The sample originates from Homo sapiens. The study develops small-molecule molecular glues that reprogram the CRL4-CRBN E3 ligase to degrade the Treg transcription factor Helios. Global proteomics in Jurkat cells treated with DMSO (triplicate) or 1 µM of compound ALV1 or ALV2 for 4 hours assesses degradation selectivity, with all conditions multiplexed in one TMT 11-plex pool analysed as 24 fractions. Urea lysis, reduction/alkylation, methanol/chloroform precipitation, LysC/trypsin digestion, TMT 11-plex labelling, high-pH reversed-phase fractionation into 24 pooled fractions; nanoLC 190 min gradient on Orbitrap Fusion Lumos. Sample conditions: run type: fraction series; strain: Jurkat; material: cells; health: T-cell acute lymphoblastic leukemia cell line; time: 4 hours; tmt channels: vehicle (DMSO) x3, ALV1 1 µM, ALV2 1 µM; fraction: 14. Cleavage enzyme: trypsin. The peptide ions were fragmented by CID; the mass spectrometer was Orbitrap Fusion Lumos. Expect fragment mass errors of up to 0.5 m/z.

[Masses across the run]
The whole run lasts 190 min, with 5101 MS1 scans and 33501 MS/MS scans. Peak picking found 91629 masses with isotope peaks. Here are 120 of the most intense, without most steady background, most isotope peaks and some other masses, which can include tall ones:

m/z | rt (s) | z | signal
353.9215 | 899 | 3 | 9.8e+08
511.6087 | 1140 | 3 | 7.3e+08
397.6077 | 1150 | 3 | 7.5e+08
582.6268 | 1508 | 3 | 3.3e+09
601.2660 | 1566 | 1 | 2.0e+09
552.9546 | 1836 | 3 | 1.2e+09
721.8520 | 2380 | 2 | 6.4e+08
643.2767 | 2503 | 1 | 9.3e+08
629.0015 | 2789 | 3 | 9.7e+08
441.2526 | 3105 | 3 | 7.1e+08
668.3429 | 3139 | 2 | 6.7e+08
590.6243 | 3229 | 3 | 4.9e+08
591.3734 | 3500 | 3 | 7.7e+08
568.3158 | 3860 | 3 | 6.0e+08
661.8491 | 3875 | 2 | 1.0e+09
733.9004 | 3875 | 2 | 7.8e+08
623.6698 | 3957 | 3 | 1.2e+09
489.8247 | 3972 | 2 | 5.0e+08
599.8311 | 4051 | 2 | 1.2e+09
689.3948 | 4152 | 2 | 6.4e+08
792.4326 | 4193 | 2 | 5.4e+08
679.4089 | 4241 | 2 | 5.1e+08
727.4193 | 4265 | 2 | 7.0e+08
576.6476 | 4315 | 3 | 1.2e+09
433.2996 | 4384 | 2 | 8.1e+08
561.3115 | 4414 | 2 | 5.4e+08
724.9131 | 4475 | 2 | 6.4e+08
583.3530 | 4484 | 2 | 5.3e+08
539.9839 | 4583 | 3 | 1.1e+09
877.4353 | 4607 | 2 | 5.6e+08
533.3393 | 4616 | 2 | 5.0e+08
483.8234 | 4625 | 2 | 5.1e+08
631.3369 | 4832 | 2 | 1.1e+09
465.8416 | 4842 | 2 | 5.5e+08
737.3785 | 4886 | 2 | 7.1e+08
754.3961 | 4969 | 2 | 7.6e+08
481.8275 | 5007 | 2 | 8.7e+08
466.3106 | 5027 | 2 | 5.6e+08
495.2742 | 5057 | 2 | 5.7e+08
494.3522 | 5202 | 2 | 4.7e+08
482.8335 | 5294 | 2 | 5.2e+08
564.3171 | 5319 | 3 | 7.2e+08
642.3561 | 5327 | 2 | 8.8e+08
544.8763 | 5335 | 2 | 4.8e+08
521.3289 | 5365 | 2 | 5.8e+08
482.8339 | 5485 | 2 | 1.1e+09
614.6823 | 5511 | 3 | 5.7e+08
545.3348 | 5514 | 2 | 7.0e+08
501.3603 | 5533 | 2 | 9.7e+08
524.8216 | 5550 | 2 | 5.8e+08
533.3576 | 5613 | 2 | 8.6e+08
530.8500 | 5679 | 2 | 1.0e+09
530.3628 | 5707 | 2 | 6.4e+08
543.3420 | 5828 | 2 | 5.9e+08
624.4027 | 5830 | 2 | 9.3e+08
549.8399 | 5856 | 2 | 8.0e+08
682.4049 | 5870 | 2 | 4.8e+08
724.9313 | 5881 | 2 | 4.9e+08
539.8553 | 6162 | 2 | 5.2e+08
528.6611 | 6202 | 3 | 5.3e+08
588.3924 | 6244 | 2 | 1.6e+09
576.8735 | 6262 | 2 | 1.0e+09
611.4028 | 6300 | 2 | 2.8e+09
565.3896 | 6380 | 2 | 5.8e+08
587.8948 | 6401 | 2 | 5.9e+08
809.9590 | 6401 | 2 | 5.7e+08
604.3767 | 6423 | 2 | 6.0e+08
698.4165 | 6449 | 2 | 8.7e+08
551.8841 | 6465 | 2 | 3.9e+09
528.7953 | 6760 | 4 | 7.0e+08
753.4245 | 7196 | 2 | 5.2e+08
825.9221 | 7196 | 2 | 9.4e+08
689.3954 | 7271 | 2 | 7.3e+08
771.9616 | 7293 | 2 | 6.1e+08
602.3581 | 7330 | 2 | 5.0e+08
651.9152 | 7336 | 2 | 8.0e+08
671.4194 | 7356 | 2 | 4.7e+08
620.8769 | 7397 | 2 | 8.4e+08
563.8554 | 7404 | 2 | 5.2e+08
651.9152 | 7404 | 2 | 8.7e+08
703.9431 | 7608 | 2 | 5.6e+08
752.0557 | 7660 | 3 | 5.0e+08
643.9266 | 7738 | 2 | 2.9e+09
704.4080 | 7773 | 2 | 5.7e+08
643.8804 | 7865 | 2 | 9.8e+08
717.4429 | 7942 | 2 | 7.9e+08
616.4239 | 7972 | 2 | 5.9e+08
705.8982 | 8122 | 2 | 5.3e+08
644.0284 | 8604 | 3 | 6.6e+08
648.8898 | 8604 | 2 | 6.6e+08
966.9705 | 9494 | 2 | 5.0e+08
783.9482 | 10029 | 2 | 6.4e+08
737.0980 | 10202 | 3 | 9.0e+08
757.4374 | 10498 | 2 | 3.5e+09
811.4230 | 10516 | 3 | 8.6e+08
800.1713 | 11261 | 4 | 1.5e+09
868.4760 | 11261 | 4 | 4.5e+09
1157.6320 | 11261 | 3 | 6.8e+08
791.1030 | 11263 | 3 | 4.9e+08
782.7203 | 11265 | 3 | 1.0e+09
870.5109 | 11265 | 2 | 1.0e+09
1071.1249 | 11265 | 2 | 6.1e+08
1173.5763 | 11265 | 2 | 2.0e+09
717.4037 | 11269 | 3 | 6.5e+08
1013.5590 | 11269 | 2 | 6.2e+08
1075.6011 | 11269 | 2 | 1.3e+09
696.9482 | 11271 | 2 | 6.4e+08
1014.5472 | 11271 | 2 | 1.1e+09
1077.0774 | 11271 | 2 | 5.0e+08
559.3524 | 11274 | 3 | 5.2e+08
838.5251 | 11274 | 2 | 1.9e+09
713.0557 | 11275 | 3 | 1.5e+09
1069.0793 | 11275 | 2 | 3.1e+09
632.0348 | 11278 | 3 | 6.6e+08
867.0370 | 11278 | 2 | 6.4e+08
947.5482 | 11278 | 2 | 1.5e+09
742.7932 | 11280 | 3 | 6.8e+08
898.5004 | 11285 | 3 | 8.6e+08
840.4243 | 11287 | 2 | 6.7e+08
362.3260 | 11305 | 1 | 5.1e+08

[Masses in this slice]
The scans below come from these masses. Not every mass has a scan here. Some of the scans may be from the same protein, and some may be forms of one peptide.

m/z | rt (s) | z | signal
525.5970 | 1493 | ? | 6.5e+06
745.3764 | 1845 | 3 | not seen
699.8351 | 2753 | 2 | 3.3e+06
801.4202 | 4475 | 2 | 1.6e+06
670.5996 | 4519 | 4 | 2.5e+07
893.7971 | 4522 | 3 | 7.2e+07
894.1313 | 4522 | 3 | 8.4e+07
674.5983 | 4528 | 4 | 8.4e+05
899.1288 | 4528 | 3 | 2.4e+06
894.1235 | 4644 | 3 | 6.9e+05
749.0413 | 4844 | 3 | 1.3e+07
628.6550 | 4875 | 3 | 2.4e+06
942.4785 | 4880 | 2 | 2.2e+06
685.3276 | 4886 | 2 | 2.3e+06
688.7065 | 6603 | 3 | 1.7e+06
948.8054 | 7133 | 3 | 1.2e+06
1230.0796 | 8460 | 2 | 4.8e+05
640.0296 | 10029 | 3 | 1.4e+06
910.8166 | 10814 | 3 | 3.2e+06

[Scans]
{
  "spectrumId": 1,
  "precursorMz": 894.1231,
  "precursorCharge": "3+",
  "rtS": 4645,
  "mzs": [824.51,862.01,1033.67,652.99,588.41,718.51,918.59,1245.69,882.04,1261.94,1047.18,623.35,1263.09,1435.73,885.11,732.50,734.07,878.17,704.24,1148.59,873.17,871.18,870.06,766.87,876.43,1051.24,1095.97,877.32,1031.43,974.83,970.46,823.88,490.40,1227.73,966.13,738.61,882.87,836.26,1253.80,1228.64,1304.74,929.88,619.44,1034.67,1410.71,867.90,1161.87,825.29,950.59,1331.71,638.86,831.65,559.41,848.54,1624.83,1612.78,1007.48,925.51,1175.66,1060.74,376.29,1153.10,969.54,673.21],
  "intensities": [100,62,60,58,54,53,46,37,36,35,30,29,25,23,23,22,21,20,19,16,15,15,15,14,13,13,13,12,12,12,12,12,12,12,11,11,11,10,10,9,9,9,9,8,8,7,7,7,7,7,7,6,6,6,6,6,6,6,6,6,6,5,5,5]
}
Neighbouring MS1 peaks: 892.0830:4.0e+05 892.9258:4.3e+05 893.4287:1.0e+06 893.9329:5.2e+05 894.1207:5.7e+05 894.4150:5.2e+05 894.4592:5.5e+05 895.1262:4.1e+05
Assigned peaks: 376.29 y1 +K(+229.16) | 490.40 y2 +N | 619.44 y3 +E | 732.50 y4 +L | 831.65 y5 +V | 918.59 y6 +S | 1033.67 y7 +D | 1148.59 y8 +N(+0.98) | 1245.69 y9 +P | 623.35 y9++ | 1047.18 y14++ | 1161.87 y16++ +ND | 1175.66 b6 | 1304.74 b7 +E | 652.99 b7++ | 1435.73 b8 +M | 718.51 b8++ | 766.87 b9++ +P | 824.51 b10++ +N(+0.98) | 882.04 b11++ +D | 925.51 b12++ +S | 974.83 b13++ +V | 1031.43 b14++ +L | 873.17 b11-H2O++ | 966.13 b13-H2O++ | 588.41 b3 or b6++ | 1034.67 y7 M+1
Sequence: (+229.16)-ENDK(+229.16)TEEMPN(+0.98)DSVLENK(+229.16)
How sure: 98%

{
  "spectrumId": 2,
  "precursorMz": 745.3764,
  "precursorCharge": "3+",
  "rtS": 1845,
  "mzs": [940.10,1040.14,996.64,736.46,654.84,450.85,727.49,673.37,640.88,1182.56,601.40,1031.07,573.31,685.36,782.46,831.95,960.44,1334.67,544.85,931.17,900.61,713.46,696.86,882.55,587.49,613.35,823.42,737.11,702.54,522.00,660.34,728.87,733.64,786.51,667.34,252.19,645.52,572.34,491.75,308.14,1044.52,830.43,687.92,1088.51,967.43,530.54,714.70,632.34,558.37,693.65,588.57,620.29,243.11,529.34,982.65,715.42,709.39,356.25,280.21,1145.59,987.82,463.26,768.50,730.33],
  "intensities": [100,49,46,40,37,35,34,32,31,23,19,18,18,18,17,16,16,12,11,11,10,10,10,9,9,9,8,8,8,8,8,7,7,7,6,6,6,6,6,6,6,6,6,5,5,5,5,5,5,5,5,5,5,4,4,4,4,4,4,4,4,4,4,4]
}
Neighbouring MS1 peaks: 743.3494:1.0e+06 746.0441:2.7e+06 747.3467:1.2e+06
Assigned peaks: 243.11 y2 +SH | 356.25 y3 +I | 572.34 y5 +TD | 1334.67 y13 | 587.49 b1 +(+229.16)-K(+229.16) | 900.61 b4 +PTD | 450.85 b4++ | 558.37 b7++ +GAS | 645.52 b9++ +SS | 702.54 b10++ +N | 782.46 b11++ +C(+57.02) | 831.95 b12++ +V | 940.10 b14++ +TD | 996.64 b15++ +I | 1040.14 b16++ +S | 768.50 b3-NH3 | 931.17 b14-H2O++ | 1031.07 b16-H2O++ | 823.42 b12-NH3++ or b12-H2O++ | 882.55 b13++ or b4-H2O
Sequence: (+229.16)-K(+229.16)PTDGASSSNC(+57.02)VTDISH
How sure: 99%

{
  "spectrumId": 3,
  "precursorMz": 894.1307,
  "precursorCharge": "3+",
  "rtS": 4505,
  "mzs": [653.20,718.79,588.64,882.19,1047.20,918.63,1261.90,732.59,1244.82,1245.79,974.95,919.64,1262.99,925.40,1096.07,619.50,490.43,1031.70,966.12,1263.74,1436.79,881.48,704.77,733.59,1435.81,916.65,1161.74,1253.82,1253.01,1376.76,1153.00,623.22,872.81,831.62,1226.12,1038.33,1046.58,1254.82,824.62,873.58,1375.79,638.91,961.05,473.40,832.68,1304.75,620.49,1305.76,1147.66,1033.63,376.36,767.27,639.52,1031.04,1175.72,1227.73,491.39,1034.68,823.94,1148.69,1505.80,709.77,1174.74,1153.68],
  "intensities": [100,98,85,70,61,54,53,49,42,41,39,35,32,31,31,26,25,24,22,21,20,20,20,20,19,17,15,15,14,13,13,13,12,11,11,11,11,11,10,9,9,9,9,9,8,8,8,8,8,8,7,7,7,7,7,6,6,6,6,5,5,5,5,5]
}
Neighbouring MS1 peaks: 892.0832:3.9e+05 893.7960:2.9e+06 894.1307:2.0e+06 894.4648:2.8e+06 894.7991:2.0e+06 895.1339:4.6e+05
Assigned peaks: 376.36 y1 +K(+229.16) | 490.43 y2 +N | 619.50 y3 +E | 732.59 y4 +L | 831.62 y5 +V | 918.63 y6 +S | 1033.63 y7 +D | 1376.76 y10 +MPN(+0.98) | 1505.80 y11 +E | 1047.20 y14++ +K(+229.16)TE | 1161.74 y16++ +ND | 1046.58 b5 | 1175.72 b6 +E | 588.64 b6++ | 1304.75 b7 +E | 653.20 b7++ | 1435.81 b8 +M | 718.79 b8++ | 767.27 b9++ +P | 824.62 b10++ +N(+0.98) | 882.19 b11++ +D | 925.40 b12++ +S | 974.95 b13++ +V | 1031.70 b14++ +L | 1096.07 b15++ +E | 1227.73 y9-H2O | 1038.33 y14-H2O++ | 916.65 b12-H2O++ | 966.12 b13-H2O++ | 1147.66 a6 | 491.39 y2 M+1 | 620.49 y3 M+1 | 733.59 y4 M+1 | 919.64 y6 M+1 | 1034.68 y7 M+1 | 1305.76 b7 M+1 | 1436.79 b8 M+1
Sequence: (+229.16)-ENDK(+229.16)TEEMPN(+0.98)DSVLENK(+229.16)
How sure: 45%
Other possibilities: (+229.16)-EN(+0.98)DK(+229.16)TEEMPNDSVLENK(+229.16) - 40%; (+229.16)-ENDK(+229.16)TEEMPNDSVLENK(+229.16) via the M+1 peak - 5%
Deamidation and a 13C precursor both add about 1 Da.

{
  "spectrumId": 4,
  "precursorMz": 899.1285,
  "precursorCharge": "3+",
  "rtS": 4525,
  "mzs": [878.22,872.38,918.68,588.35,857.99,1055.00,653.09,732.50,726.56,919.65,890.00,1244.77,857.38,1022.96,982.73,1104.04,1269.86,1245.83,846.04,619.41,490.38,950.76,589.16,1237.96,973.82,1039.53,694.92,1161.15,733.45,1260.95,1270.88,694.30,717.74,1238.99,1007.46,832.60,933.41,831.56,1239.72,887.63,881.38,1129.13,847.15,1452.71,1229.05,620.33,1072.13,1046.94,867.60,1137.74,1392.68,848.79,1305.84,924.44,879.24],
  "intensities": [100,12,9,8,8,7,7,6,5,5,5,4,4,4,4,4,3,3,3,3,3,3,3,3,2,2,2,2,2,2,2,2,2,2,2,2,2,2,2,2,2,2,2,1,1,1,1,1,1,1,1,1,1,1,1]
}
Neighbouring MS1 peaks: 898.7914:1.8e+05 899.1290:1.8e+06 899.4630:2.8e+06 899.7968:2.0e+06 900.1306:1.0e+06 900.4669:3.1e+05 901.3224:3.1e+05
Against scan 1, the neutral mass is about 15.02 Da heavier. The peaks in common include that scan's b7++, y2, y3, y4 and y6. Moved by the same mass, divided by the ion's charge: scan 1's b13++ to 982.73.
Assigned peaks: 490.38 y2 +NK(+229.16) | 619.41 y3 +E | 732.50 y4 +L | 918.68 y6 +SV | 1244.77 y9 +PND | 588.35 b3 +(+229.16)-END | 653.09 b7++ | 726.56 b8++ +M(+15.99) | 982.73 b13++ | 589.16 b3 M+1 | 620.33 y3 M+1 | 733.45 y4 M+1 | 919.65 y6 M+1 | 1245.83 y9 M+1
Sequence: (+229.16)-ENDK(+229.16)TEEM(+15.99)PNDSVLENK(+229.16)
How sure: 99%

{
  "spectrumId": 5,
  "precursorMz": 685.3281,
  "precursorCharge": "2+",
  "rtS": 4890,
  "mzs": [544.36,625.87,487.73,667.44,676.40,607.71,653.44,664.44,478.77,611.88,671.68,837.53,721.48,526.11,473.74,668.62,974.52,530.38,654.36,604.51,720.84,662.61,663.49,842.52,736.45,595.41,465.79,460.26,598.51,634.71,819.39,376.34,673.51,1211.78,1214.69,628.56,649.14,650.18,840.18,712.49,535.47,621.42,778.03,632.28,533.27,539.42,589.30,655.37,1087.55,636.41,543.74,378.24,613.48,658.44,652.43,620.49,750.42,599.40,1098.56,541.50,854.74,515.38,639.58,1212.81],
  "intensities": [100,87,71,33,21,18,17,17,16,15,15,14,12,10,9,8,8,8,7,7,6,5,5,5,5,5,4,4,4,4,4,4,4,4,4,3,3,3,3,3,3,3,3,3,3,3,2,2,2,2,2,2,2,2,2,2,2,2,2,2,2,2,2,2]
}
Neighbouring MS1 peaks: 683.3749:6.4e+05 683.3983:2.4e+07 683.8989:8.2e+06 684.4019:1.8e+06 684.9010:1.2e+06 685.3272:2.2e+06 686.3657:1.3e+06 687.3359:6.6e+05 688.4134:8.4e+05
Assigned peaks: 533.27 y4 | 460.26 b2 +(+229.16)-DD | 589.30 b3 +E | 736.45 b4 +F | 837.53 b5 +T | 974.52 b6 +H | 487.73 b6++ | 1087.55 b7 +L | 544.36 b7++ | 625.87 b8++ +Y | 378.24 y3-H2O | 515.38 y4-H2O | 819.39 b5-H2O | 676.40 p-H2O++
Sequence: (+229.16)-DDEFTHLYT
How sure: 99%

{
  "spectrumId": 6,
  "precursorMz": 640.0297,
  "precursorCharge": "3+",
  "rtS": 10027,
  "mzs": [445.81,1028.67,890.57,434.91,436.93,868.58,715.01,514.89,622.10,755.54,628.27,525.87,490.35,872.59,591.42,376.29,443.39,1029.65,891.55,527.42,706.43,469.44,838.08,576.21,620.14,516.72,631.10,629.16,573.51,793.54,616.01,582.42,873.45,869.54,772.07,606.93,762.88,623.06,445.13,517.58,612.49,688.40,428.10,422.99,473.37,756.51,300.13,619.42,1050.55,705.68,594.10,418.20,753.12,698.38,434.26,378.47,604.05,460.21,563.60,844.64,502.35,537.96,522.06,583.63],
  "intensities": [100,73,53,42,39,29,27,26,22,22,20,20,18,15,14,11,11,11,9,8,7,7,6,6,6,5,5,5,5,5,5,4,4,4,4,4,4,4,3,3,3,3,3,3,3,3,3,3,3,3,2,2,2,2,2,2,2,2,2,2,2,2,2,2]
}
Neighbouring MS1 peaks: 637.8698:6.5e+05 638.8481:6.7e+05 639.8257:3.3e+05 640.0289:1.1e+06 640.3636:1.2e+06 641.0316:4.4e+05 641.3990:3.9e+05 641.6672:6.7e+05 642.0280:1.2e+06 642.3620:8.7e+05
Assigned peaks: 376.29 y1 +K(+229.16) | 490.35 y2 +N | 591.42 y3 +T | 706.43 y4 +D | 793.54 y5 +S | 890.57 y6 +P | 445.81 y6++ | 1050.55 y7 +C(+57.02) | 525.87 y7++ | 582.42 y8++ +L | 527.42 b3 +(+229.16)-ILA | 755.54 b5 +LD | 868.58 b6 +L | 434.91 b6++ | 1028.67 b7 +C(+57.02) | 514.89 b7++ | 606.93 b9++ +PS | 715.01 b11++ +DT | 772.07 b12++ +N | 473.37 y2-NH3 | 688.40 y4-H2O | 436.93 y6-H2O++ | 756.51 b5 M+1 | 869.54 b6 M+1 | 891.55 y6 M+1 | 1029.65 b7 M+1
Sequence: (+229.16)-ILALDLC(+57.02)PSDTNK(+229.16)
How sure: 99%

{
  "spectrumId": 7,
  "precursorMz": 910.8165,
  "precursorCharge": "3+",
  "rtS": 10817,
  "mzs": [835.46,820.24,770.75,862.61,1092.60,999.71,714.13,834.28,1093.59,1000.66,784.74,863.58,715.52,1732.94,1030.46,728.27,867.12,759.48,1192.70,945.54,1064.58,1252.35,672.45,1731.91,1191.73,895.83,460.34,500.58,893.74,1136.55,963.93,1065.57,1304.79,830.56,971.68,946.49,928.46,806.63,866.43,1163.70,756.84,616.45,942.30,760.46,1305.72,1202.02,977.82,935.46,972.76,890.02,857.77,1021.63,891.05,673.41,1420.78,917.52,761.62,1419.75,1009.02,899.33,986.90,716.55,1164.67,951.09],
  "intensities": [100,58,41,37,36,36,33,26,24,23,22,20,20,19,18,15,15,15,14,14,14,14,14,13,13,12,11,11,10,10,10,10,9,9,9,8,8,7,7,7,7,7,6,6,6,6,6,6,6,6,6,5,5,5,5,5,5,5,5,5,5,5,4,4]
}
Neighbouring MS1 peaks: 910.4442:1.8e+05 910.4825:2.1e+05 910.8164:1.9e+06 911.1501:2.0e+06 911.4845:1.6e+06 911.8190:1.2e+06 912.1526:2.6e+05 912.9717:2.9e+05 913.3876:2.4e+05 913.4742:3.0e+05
Assigned peaks: 460.34 y4 | 672.45 y6 +PD | 759.48 y7 +S | 830.56 y8 +A | 945.54 y9 +S(+27.99) | 1092.60 y10 +F | 1191.73 y11 +V | 1304.79 y12 +L | 1419.75 y13 +D | 1731.91 y16 +PSQ | 866.43 y16++ | 616.45 b4 | 715.52 b5 +V | 862.61 b6 +F | 999.71 b7 +H | 500.58 b7++ | 714.13 b11++ | 770.75 b12++ +L | 820.24 b13++ +V | 893.74 b14++ +F | 951.09 b15++ +S(+27.99) | 1030.46 b17++ +AS | 1136.55 b19++ +PD | 928.46 y9-NH3 | 1192.70 y22-H2O++ | 971.68 a7 | 673.41 y6 M+1 | 716.55 b5 M+1 | 760.46 y7 M+1 | 863.58 b6 M+1 | 946.49 y9 M+1 | 1000.66 b7 M+1 | 1093.59 y10 M+1 | 1305.72 y12 M+1 | 1420.78 y13 M+1
Sequence: (+229.16)-VTSVVFHPSQDLVFS(+27.99)ASPDATIR
How sure: 90%

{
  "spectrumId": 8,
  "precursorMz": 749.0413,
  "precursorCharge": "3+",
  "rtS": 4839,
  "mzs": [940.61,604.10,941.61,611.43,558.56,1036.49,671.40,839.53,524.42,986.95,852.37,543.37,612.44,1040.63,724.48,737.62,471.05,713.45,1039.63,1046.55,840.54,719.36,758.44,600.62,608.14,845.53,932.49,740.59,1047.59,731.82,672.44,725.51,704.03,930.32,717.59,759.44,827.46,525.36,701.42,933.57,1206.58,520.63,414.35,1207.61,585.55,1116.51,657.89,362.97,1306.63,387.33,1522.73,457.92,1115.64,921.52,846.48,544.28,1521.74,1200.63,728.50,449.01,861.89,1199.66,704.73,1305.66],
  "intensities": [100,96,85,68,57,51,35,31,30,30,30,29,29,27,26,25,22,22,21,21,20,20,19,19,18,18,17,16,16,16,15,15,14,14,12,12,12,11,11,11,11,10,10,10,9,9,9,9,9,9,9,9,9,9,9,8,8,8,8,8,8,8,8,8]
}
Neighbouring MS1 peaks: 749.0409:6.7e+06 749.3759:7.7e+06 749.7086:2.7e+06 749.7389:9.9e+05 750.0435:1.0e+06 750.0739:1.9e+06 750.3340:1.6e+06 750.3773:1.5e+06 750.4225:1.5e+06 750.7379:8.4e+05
Assigned peaks: 387.33 y3 +LVR | 524.42 y4 +H | 611.43 y5 +S | 724.48 y6 +I | 362.97 y6++ | 839.53 y7 +D | 940.61 y8 +T | 471.05 y8++ | 1039.63 y9 +V | 520.63 y9++ | 1199.66 y10 +C(+57.02) | 600.62 y10++ | 543.37 b3 +(+229.16)-PTD | 671.40 b5 +GA | 758.44 b6 +S | 845.53 b7 +S | 932.49 b8 +S | 1046.55 b9 +N | 1206.58 b10 +C(+57.02) | 604.10 b10++ | 1305.66 b11 +V | 704.03 b12++ +T | 1521.74 b13 +D | 861.89 b15++ +IS | 930.32 b16++ +H | 1036.49 b18++ +LV | 827.46 b7-H2O | 852.37 y16++ or b15-H2O++ | 544.28 b3 M+1 | 612.44 y5 M+1 | 672.44 b5 M+1 | 725.51 y6 M+1 | 759.44 b6 M+1 | 840.54 y7 M+1 | 846.48 b7 M+1 | 933.57 b8 M+1 | 1047.59 b9 M+1 | 1207.61 b10 M+1 | 1522.73 b13 M+1
Sequence: (+229.16)-PTDGASSSNC(+57.02)VTDISHLVR
How sure: 99%

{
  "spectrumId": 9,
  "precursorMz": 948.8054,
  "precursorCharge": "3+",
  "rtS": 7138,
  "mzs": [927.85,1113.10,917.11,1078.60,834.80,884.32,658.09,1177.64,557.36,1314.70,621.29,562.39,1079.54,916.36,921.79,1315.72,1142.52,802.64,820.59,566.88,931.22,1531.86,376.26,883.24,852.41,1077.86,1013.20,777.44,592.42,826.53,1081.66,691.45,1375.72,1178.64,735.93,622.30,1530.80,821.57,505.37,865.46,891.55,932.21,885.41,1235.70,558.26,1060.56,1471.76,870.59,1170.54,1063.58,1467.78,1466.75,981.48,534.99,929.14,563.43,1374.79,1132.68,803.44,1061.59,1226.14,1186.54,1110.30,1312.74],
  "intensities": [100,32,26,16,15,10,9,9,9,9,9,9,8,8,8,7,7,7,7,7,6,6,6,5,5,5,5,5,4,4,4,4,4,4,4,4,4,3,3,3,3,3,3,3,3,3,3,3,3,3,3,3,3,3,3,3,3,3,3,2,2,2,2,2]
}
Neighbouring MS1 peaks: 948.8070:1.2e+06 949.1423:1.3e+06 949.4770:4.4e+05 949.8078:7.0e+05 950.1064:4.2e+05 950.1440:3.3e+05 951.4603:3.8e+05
Assigned peaks: 376.26 y1 +K(+229.16) | 505.37 y2 +E | 562.39 y3 +G | 691.45 y4 +E | 820.59 y5 +E | 1078.60 y7 +EE | 1177.64 y8 +V | 1314.70 y9 +H | 658.09 y9++ | 735.93 y11++ +GV | 621.29 b3 +(+229.16)-M(+15.99)EN(+0.98) | 777.44 b5 +GV | 1132.68 b9 | 1374.79 b11 +LE | 1530.80 b13 +GV | 834.80 b14++ +H | 884.32 b15++ +V | 1013.20 b17++ +EE | 1060.56 y7-H2O | 563.43 y3 M+1 | 622.30 b3 M+1 | 821.57 y5 M+1 | 1079.54 y7 M+1 | 1178.64 y8 M+1 | 1315.72 y9 M+1
Sequence: (+229.16)-M(+15.99)EN(+0.98)GVLGNALEGVHVEEEEGEK(+229.16)
How sure: 95%

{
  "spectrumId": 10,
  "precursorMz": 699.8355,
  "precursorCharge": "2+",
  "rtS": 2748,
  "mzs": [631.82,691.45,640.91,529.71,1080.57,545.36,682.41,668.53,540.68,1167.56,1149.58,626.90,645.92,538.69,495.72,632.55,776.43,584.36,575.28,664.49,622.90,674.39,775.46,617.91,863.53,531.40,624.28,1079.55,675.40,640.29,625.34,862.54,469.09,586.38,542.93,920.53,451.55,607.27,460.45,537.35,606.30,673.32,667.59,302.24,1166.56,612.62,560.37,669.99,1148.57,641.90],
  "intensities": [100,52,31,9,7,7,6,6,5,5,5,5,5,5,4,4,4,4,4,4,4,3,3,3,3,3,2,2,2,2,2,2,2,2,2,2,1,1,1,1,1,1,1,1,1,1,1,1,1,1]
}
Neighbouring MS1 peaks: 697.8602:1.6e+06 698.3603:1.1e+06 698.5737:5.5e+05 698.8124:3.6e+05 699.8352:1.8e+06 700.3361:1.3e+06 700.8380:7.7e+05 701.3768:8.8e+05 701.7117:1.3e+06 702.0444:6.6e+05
Assigned peaks: 624.28 y6 | 545.36 b3 +(+229.16)-VTD | 674.39 b4 +E | 775.46 b5 +T | 1079.55 b8 +SGC(+57.02)
Sequence: (+229.16)-VTDETSGC(+57.02)SLT
How sure: 90%

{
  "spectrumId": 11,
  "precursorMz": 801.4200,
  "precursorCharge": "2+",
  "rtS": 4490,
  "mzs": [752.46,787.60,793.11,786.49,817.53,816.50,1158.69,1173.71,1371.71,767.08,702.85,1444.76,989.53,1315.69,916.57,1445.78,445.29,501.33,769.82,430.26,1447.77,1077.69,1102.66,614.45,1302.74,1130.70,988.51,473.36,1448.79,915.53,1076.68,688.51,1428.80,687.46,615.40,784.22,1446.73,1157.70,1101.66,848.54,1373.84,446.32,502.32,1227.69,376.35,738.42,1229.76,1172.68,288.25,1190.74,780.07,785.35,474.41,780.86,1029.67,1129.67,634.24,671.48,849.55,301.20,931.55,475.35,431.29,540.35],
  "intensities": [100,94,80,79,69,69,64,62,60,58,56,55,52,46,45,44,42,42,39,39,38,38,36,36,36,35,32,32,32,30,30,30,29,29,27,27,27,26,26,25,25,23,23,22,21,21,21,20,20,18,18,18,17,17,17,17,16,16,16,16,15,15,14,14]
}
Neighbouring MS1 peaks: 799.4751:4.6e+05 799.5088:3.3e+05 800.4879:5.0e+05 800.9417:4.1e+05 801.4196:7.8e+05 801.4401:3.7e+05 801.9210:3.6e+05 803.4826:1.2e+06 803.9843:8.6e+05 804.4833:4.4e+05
Assigned peaks: 445.29 y4 | 687.46 y6 +LE | 816.50 y7 +E | 931.55 y8 +D | 988.51 y9 +G | 1101.66 y10 +L | 1172.68 y11 +A | 301.20 b1 +(+229.16)-A | 430.26 b2 +E | 501.33 b3 +A | 614.45 b4 +L | 671.48 b5 +G | 786.49 b6 +D | 915.53 b7 +E | 1157.70 b9 +LE | 473.36 a3 | 1129.67 a9 | 431.29 b2 M+1
Sequence: (+229.16)-AEALGDELEAQAR
How sure: 99%

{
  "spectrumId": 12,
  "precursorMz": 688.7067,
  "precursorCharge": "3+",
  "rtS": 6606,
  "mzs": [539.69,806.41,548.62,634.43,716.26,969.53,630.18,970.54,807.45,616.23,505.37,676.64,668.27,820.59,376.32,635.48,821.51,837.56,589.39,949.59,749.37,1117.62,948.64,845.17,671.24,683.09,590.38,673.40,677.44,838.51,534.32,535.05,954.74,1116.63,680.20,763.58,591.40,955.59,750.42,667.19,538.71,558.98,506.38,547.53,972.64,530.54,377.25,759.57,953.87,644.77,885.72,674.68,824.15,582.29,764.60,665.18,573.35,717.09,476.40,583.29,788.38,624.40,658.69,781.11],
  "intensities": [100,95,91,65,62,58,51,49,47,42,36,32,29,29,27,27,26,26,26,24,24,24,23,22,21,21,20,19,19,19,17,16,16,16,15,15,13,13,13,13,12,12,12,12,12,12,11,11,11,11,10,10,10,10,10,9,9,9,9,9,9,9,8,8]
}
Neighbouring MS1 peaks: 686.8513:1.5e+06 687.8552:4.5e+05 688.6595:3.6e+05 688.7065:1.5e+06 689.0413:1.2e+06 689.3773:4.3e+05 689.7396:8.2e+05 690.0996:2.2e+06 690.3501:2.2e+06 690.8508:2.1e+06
Assigned peaks: 376.32 y1 +K(+229.16) | 505.37 y2 +E | 634.43 y3 +E | 749.37 y4 +D | 806.41 y5 +G | 969.53 y6 +Y | 1116.63 y7 +F | 558.98 y7++ | 534.32 b5 | 948.64 b7 +GK(+229.16) | 548.62 b8++ +F | 630.18 b9++ +Y | 658.69 b10++ +G | 716.26 b11++ +D | 845.17 b13++ +EE | 573.35 b6-H2O | 683.09 p-H2O+++ | 506.38 y2 M+1 | 635.48 y3 M+1 | 750.42 y4 M+1 | 807.45 y5 M+1
Sequence: FVLSSGK(+229.16)FYGDEEK(+229.16)
How sure: 99%

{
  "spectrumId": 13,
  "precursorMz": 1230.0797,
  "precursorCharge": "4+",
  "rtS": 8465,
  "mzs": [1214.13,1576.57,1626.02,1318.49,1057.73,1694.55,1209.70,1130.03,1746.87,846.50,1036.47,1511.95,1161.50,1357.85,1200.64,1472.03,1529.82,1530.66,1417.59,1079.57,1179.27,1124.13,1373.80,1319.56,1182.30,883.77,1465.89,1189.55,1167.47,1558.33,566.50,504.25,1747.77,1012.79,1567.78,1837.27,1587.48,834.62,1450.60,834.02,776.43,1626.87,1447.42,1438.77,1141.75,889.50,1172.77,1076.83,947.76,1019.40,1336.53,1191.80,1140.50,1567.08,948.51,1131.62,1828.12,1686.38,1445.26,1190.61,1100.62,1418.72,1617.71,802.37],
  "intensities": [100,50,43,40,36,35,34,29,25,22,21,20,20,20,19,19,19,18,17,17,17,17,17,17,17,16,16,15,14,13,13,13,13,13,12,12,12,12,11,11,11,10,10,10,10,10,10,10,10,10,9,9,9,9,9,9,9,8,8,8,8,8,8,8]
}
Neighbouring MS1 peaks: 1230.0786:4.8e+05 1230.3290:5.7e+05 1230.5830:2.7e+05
Assigned peaks: 504.25 y4 | 846.50 y7 +NID | 1189.55 y10 +NND | 1318.49 y11 +E | 1417.59 y12 +V | 1617.71 y14 +SL | 1746.87 y15 +E | 1447.42 y23++ | 1511.95 y24++ +E | 1576.57 y25++ +E | 1626.02 y26++ +V | 1694.55 y27++ +H | 1837.27 y30++ +EGV | 776.43 b5 | 889.50 b6 +L | 1131.62 b9 +GNA | 1373.80 b11 +LE | 1529.82 b13 +GV | 834.02 b14++ +H | 883.77 b15++ +V | 1012.79 b17++ +EE | 1141.75 b19++ +EE | 1019.40 b24+++ | 1057.73 b25+++ +D | 1167.47 b28+++ +ESL | 1357.85 b33+++ | 1472.03 b36+++ +NID | 1130.03 y27+++ or b27+++ | 1190.61 y10 M+1 | 1319.56 y11 M+1 | 1418.72 y12 M+1 | 1747.77 y15 M+1
Sequence: (+229.16)-M(+15.99)ENGVLGNALEGVHVEEEEGEK(+229.16)TEDESLVENNDNIDEEAR via the M+1 peak
How sure: 98%

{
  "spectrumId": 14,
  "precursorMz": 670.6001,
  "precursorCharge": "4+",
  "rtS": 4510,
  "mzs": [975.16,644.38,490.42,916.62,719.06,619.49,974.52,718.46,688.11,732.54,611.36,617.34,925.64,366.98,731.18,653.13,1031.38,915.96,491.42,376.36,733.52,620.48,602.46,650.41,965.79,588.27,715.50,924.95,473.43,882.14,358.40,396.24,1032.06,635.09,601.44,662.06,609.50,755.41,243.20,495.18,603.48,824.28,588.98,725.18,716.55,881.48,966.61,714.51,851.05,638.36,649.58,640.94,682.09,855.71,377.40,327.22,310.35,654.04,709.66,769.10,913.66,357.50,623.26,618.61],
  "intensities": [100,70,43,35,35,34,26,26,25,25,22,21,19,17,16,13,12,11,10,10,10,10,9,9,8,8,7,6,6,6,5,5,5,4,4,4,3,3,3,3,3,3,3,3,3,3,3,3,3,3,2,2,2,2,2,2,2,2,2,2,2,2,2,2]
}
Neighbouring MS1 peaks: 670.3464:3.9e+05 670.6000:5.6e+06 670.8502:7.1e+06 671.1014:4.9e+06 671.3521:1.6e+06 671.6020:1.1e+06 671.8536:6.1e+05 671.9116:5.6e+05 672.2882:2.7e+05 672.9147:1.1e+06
Relative to scan 1, the neutral mass is about 0.98 Da lighter. Shared peaks include that scan's b8++, b10++, b13++, b14++, y1, y2, y3 and y4.
Assigned peaks: 376.36 y1 +K(+229.16) | 490.42 y2 +N | 619.49 y3 +E | 310.35 y3++ | 732.54 y4 +L | 366.98 y4++ | 588.27 b3 +(+229.16)-END | 653.13 b7++ | 718.46 b8++ +M | 824.28 b10++ +PN | 881.48 b11++ +D | 924.95 b12++ +S | 974.52 b13++ +V | 1031.38 b14++ +L | 601.44 y3-H2O | 602.46 y3-NH3 | 714.51 y4-H2O | 715.50 y4-NH3 | 915.96 b12-H2O++ | 965.79 b13-H2O++ | 377.40 y1 M+1 | 491.42 y2 M+1 | 603.48 y3-NH3 M+1 | 620.48 y3 M+1 | 716.55 y4-NH3 M+1 | 733.52 y4 M+1
Sequence: (+229.16)-ENDK(+229.16)TEEMPNDSVLENK(+229.16)
How sure: 99%

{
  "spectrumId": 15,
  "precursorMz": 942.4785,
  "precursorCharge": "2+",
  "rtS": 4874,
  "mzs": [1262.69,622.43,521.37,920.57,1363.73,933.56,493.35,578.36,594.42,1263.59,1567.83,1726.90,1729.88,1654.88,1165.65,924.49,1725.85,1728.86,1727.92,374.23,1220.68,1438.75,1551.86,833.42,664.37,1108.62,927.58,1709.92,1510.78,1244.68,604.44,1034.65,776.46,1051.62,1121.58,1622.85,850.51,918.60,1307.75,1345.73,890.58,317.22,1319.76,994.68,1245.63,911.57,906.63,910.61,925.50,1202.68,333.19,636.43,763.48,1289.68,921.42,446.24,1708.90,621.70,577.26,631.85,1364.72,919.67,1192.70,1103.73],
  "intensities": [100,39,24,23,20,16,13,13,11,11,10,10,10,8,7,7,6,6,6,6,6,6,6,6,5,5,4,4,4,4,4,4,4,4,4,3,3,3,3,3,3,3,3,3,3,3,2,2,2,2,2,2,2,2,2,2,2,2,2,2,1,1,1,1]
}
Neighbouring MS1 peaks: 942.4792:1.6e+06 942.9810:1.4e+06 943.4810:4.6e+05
Assigned peaks: 333.19 y3 +ASR | 446.24 y4 +I | 664.37 y6 +SM | 763.48 y7 +V | 850.51 y8 +S | 994.68 y10 +GS | 1051.62 y11 +G | 1108.62 y12 +G | 1165.65 y13 +G | 1262.69 y14 +P | 1363.73 y15 +T | 1510.78 y16 +F | 1567.83 y17 +G | 317.22 b1 +(+229.16)-S | 374.23 b2 +G | 521.37 b3 +F | 622.43 b4 +T | 776.46 b6 +PG | 890.58 b8 +GG | 1121.58 b11 +GSS | 1220.68 b12 +V | 1307.75 b13 +S | 1438.75 b14 +M | 1551.86 b15 +I | 1622.85 b16 +A | 1709.92 b17 +S | 920.57 y9-NH3 | 1244.68 y14-H2O | 1345.73 y15-H2O | 604.44 b4-H2O | 1202.68 b12-H2O | 1289.68 b13-H2O | 493.35 a3 | 594.42 a4 | 933.56 p-H2O++ | 921.42 y9-NH3 M+1 | 1263.59 y14 M+1 | 1364.72 y15 M+1
Sequence: (+229.16)-SGFTPGGGGSSVSMIASR
How sure: 99%

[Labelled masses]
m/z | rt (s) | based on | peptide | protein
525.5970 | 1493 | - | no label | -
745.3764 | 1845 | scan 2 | (+229.16)-K(+229.16)PTDGASSSNC(+57.02)VTDISH | NASP
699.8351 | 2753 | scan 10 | (+229.16)-VTDETSGC(+57.02)SLT | PRPF19
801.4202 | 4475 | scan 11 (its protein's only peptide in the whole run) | (+229.16)-AEALGDELEAQAR | CCDC88B (rests on one peptide)
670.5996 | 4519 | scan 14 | (+229.16)-ENDK(+229.16)TEEMPNDSVLENK(+229.16) | NASP
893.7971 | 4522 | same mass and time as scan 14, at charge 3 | (+229.16)-ENDK(+229.16)TEEMPNDSVLENK(+229.16) | NASP
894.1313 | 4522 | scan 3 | (+229.16)-ENDK(+229.16)TEEMPN(+0.98)DSVLENK(+229.16) (uncertain) | NASP
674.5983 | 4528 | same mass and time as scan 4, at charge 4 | (+229.16)-ENDK(+229.16)TEEM(+15.99)PNDSVLENK(+229.16) | NASP
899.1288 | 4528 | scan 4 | (+229.16)-ENDK(+229.16)TEEM(+15.99)PNDSVLENK(+229.16) | NASP
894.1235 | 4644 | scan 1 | (+229.16)-ENDK(+229.16)TEEMPN(+0.98)DSVLENK(+229.16) | NASP
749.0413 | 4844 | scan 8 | (+229.16)-PTDGASSSNC(+57.02)VTDISHLVR | NASP
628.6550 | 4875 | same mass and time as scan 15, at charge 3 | (+229.16)-SGFTPGGGGSSVSMIASR | NASP
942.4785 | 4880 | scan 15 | (+229.16)-SGFTPGGGGSSVSMIASR | NASP
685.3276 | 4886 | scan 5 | (+229.16)-DDEFTHLYT | CALR
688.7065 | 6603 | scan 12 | FVLSSGK(+229.16)FYGDEEK(+229.16) | CALR
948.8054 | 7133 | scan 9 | (+229.16)-M(+15.99)EN(+0.98)GVLGNALEGVHVEEEEGEK(+229.16) | NASP
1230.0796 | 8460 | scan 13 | (+229.16)-M(+15.99)ENGVLGNALEGVHVEEEEGEK(+229.16)TEDESLVENNDNIDEEAR via the M+1 peak | NASP
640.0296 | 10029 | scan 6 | (+229.16)-ILALDLC(+57.02)PSDTNK(+229.16) | PRPF19
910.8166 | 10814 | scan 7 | (+229.16)-VTSVVFHPSQDLVFS(+27.99)ASPDATIR | PRPF19

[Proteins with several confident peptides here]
- Scans 1, 2, 3, 4, 8, 9, 13, 14 and 15: 6 peptides of Nuclear autoantigenic sperm protein (NASP, P49321). These scans cover residues 101-140, 486-502 and 680-717 of its 788 residues.
- Scans 5 and 12: 2 peptides of Calreticulin (CALR, P27797). These scans cover residues 49-62 and 165-173 of its 417 residues.
- Scans 6, 7 and 10: 3 peptides of Pre-mRNA-processing factor 19 (PRPF19, Q9UMS4). These scans cover residues 224-236, 267-289 and 344-354 of its 504 residues.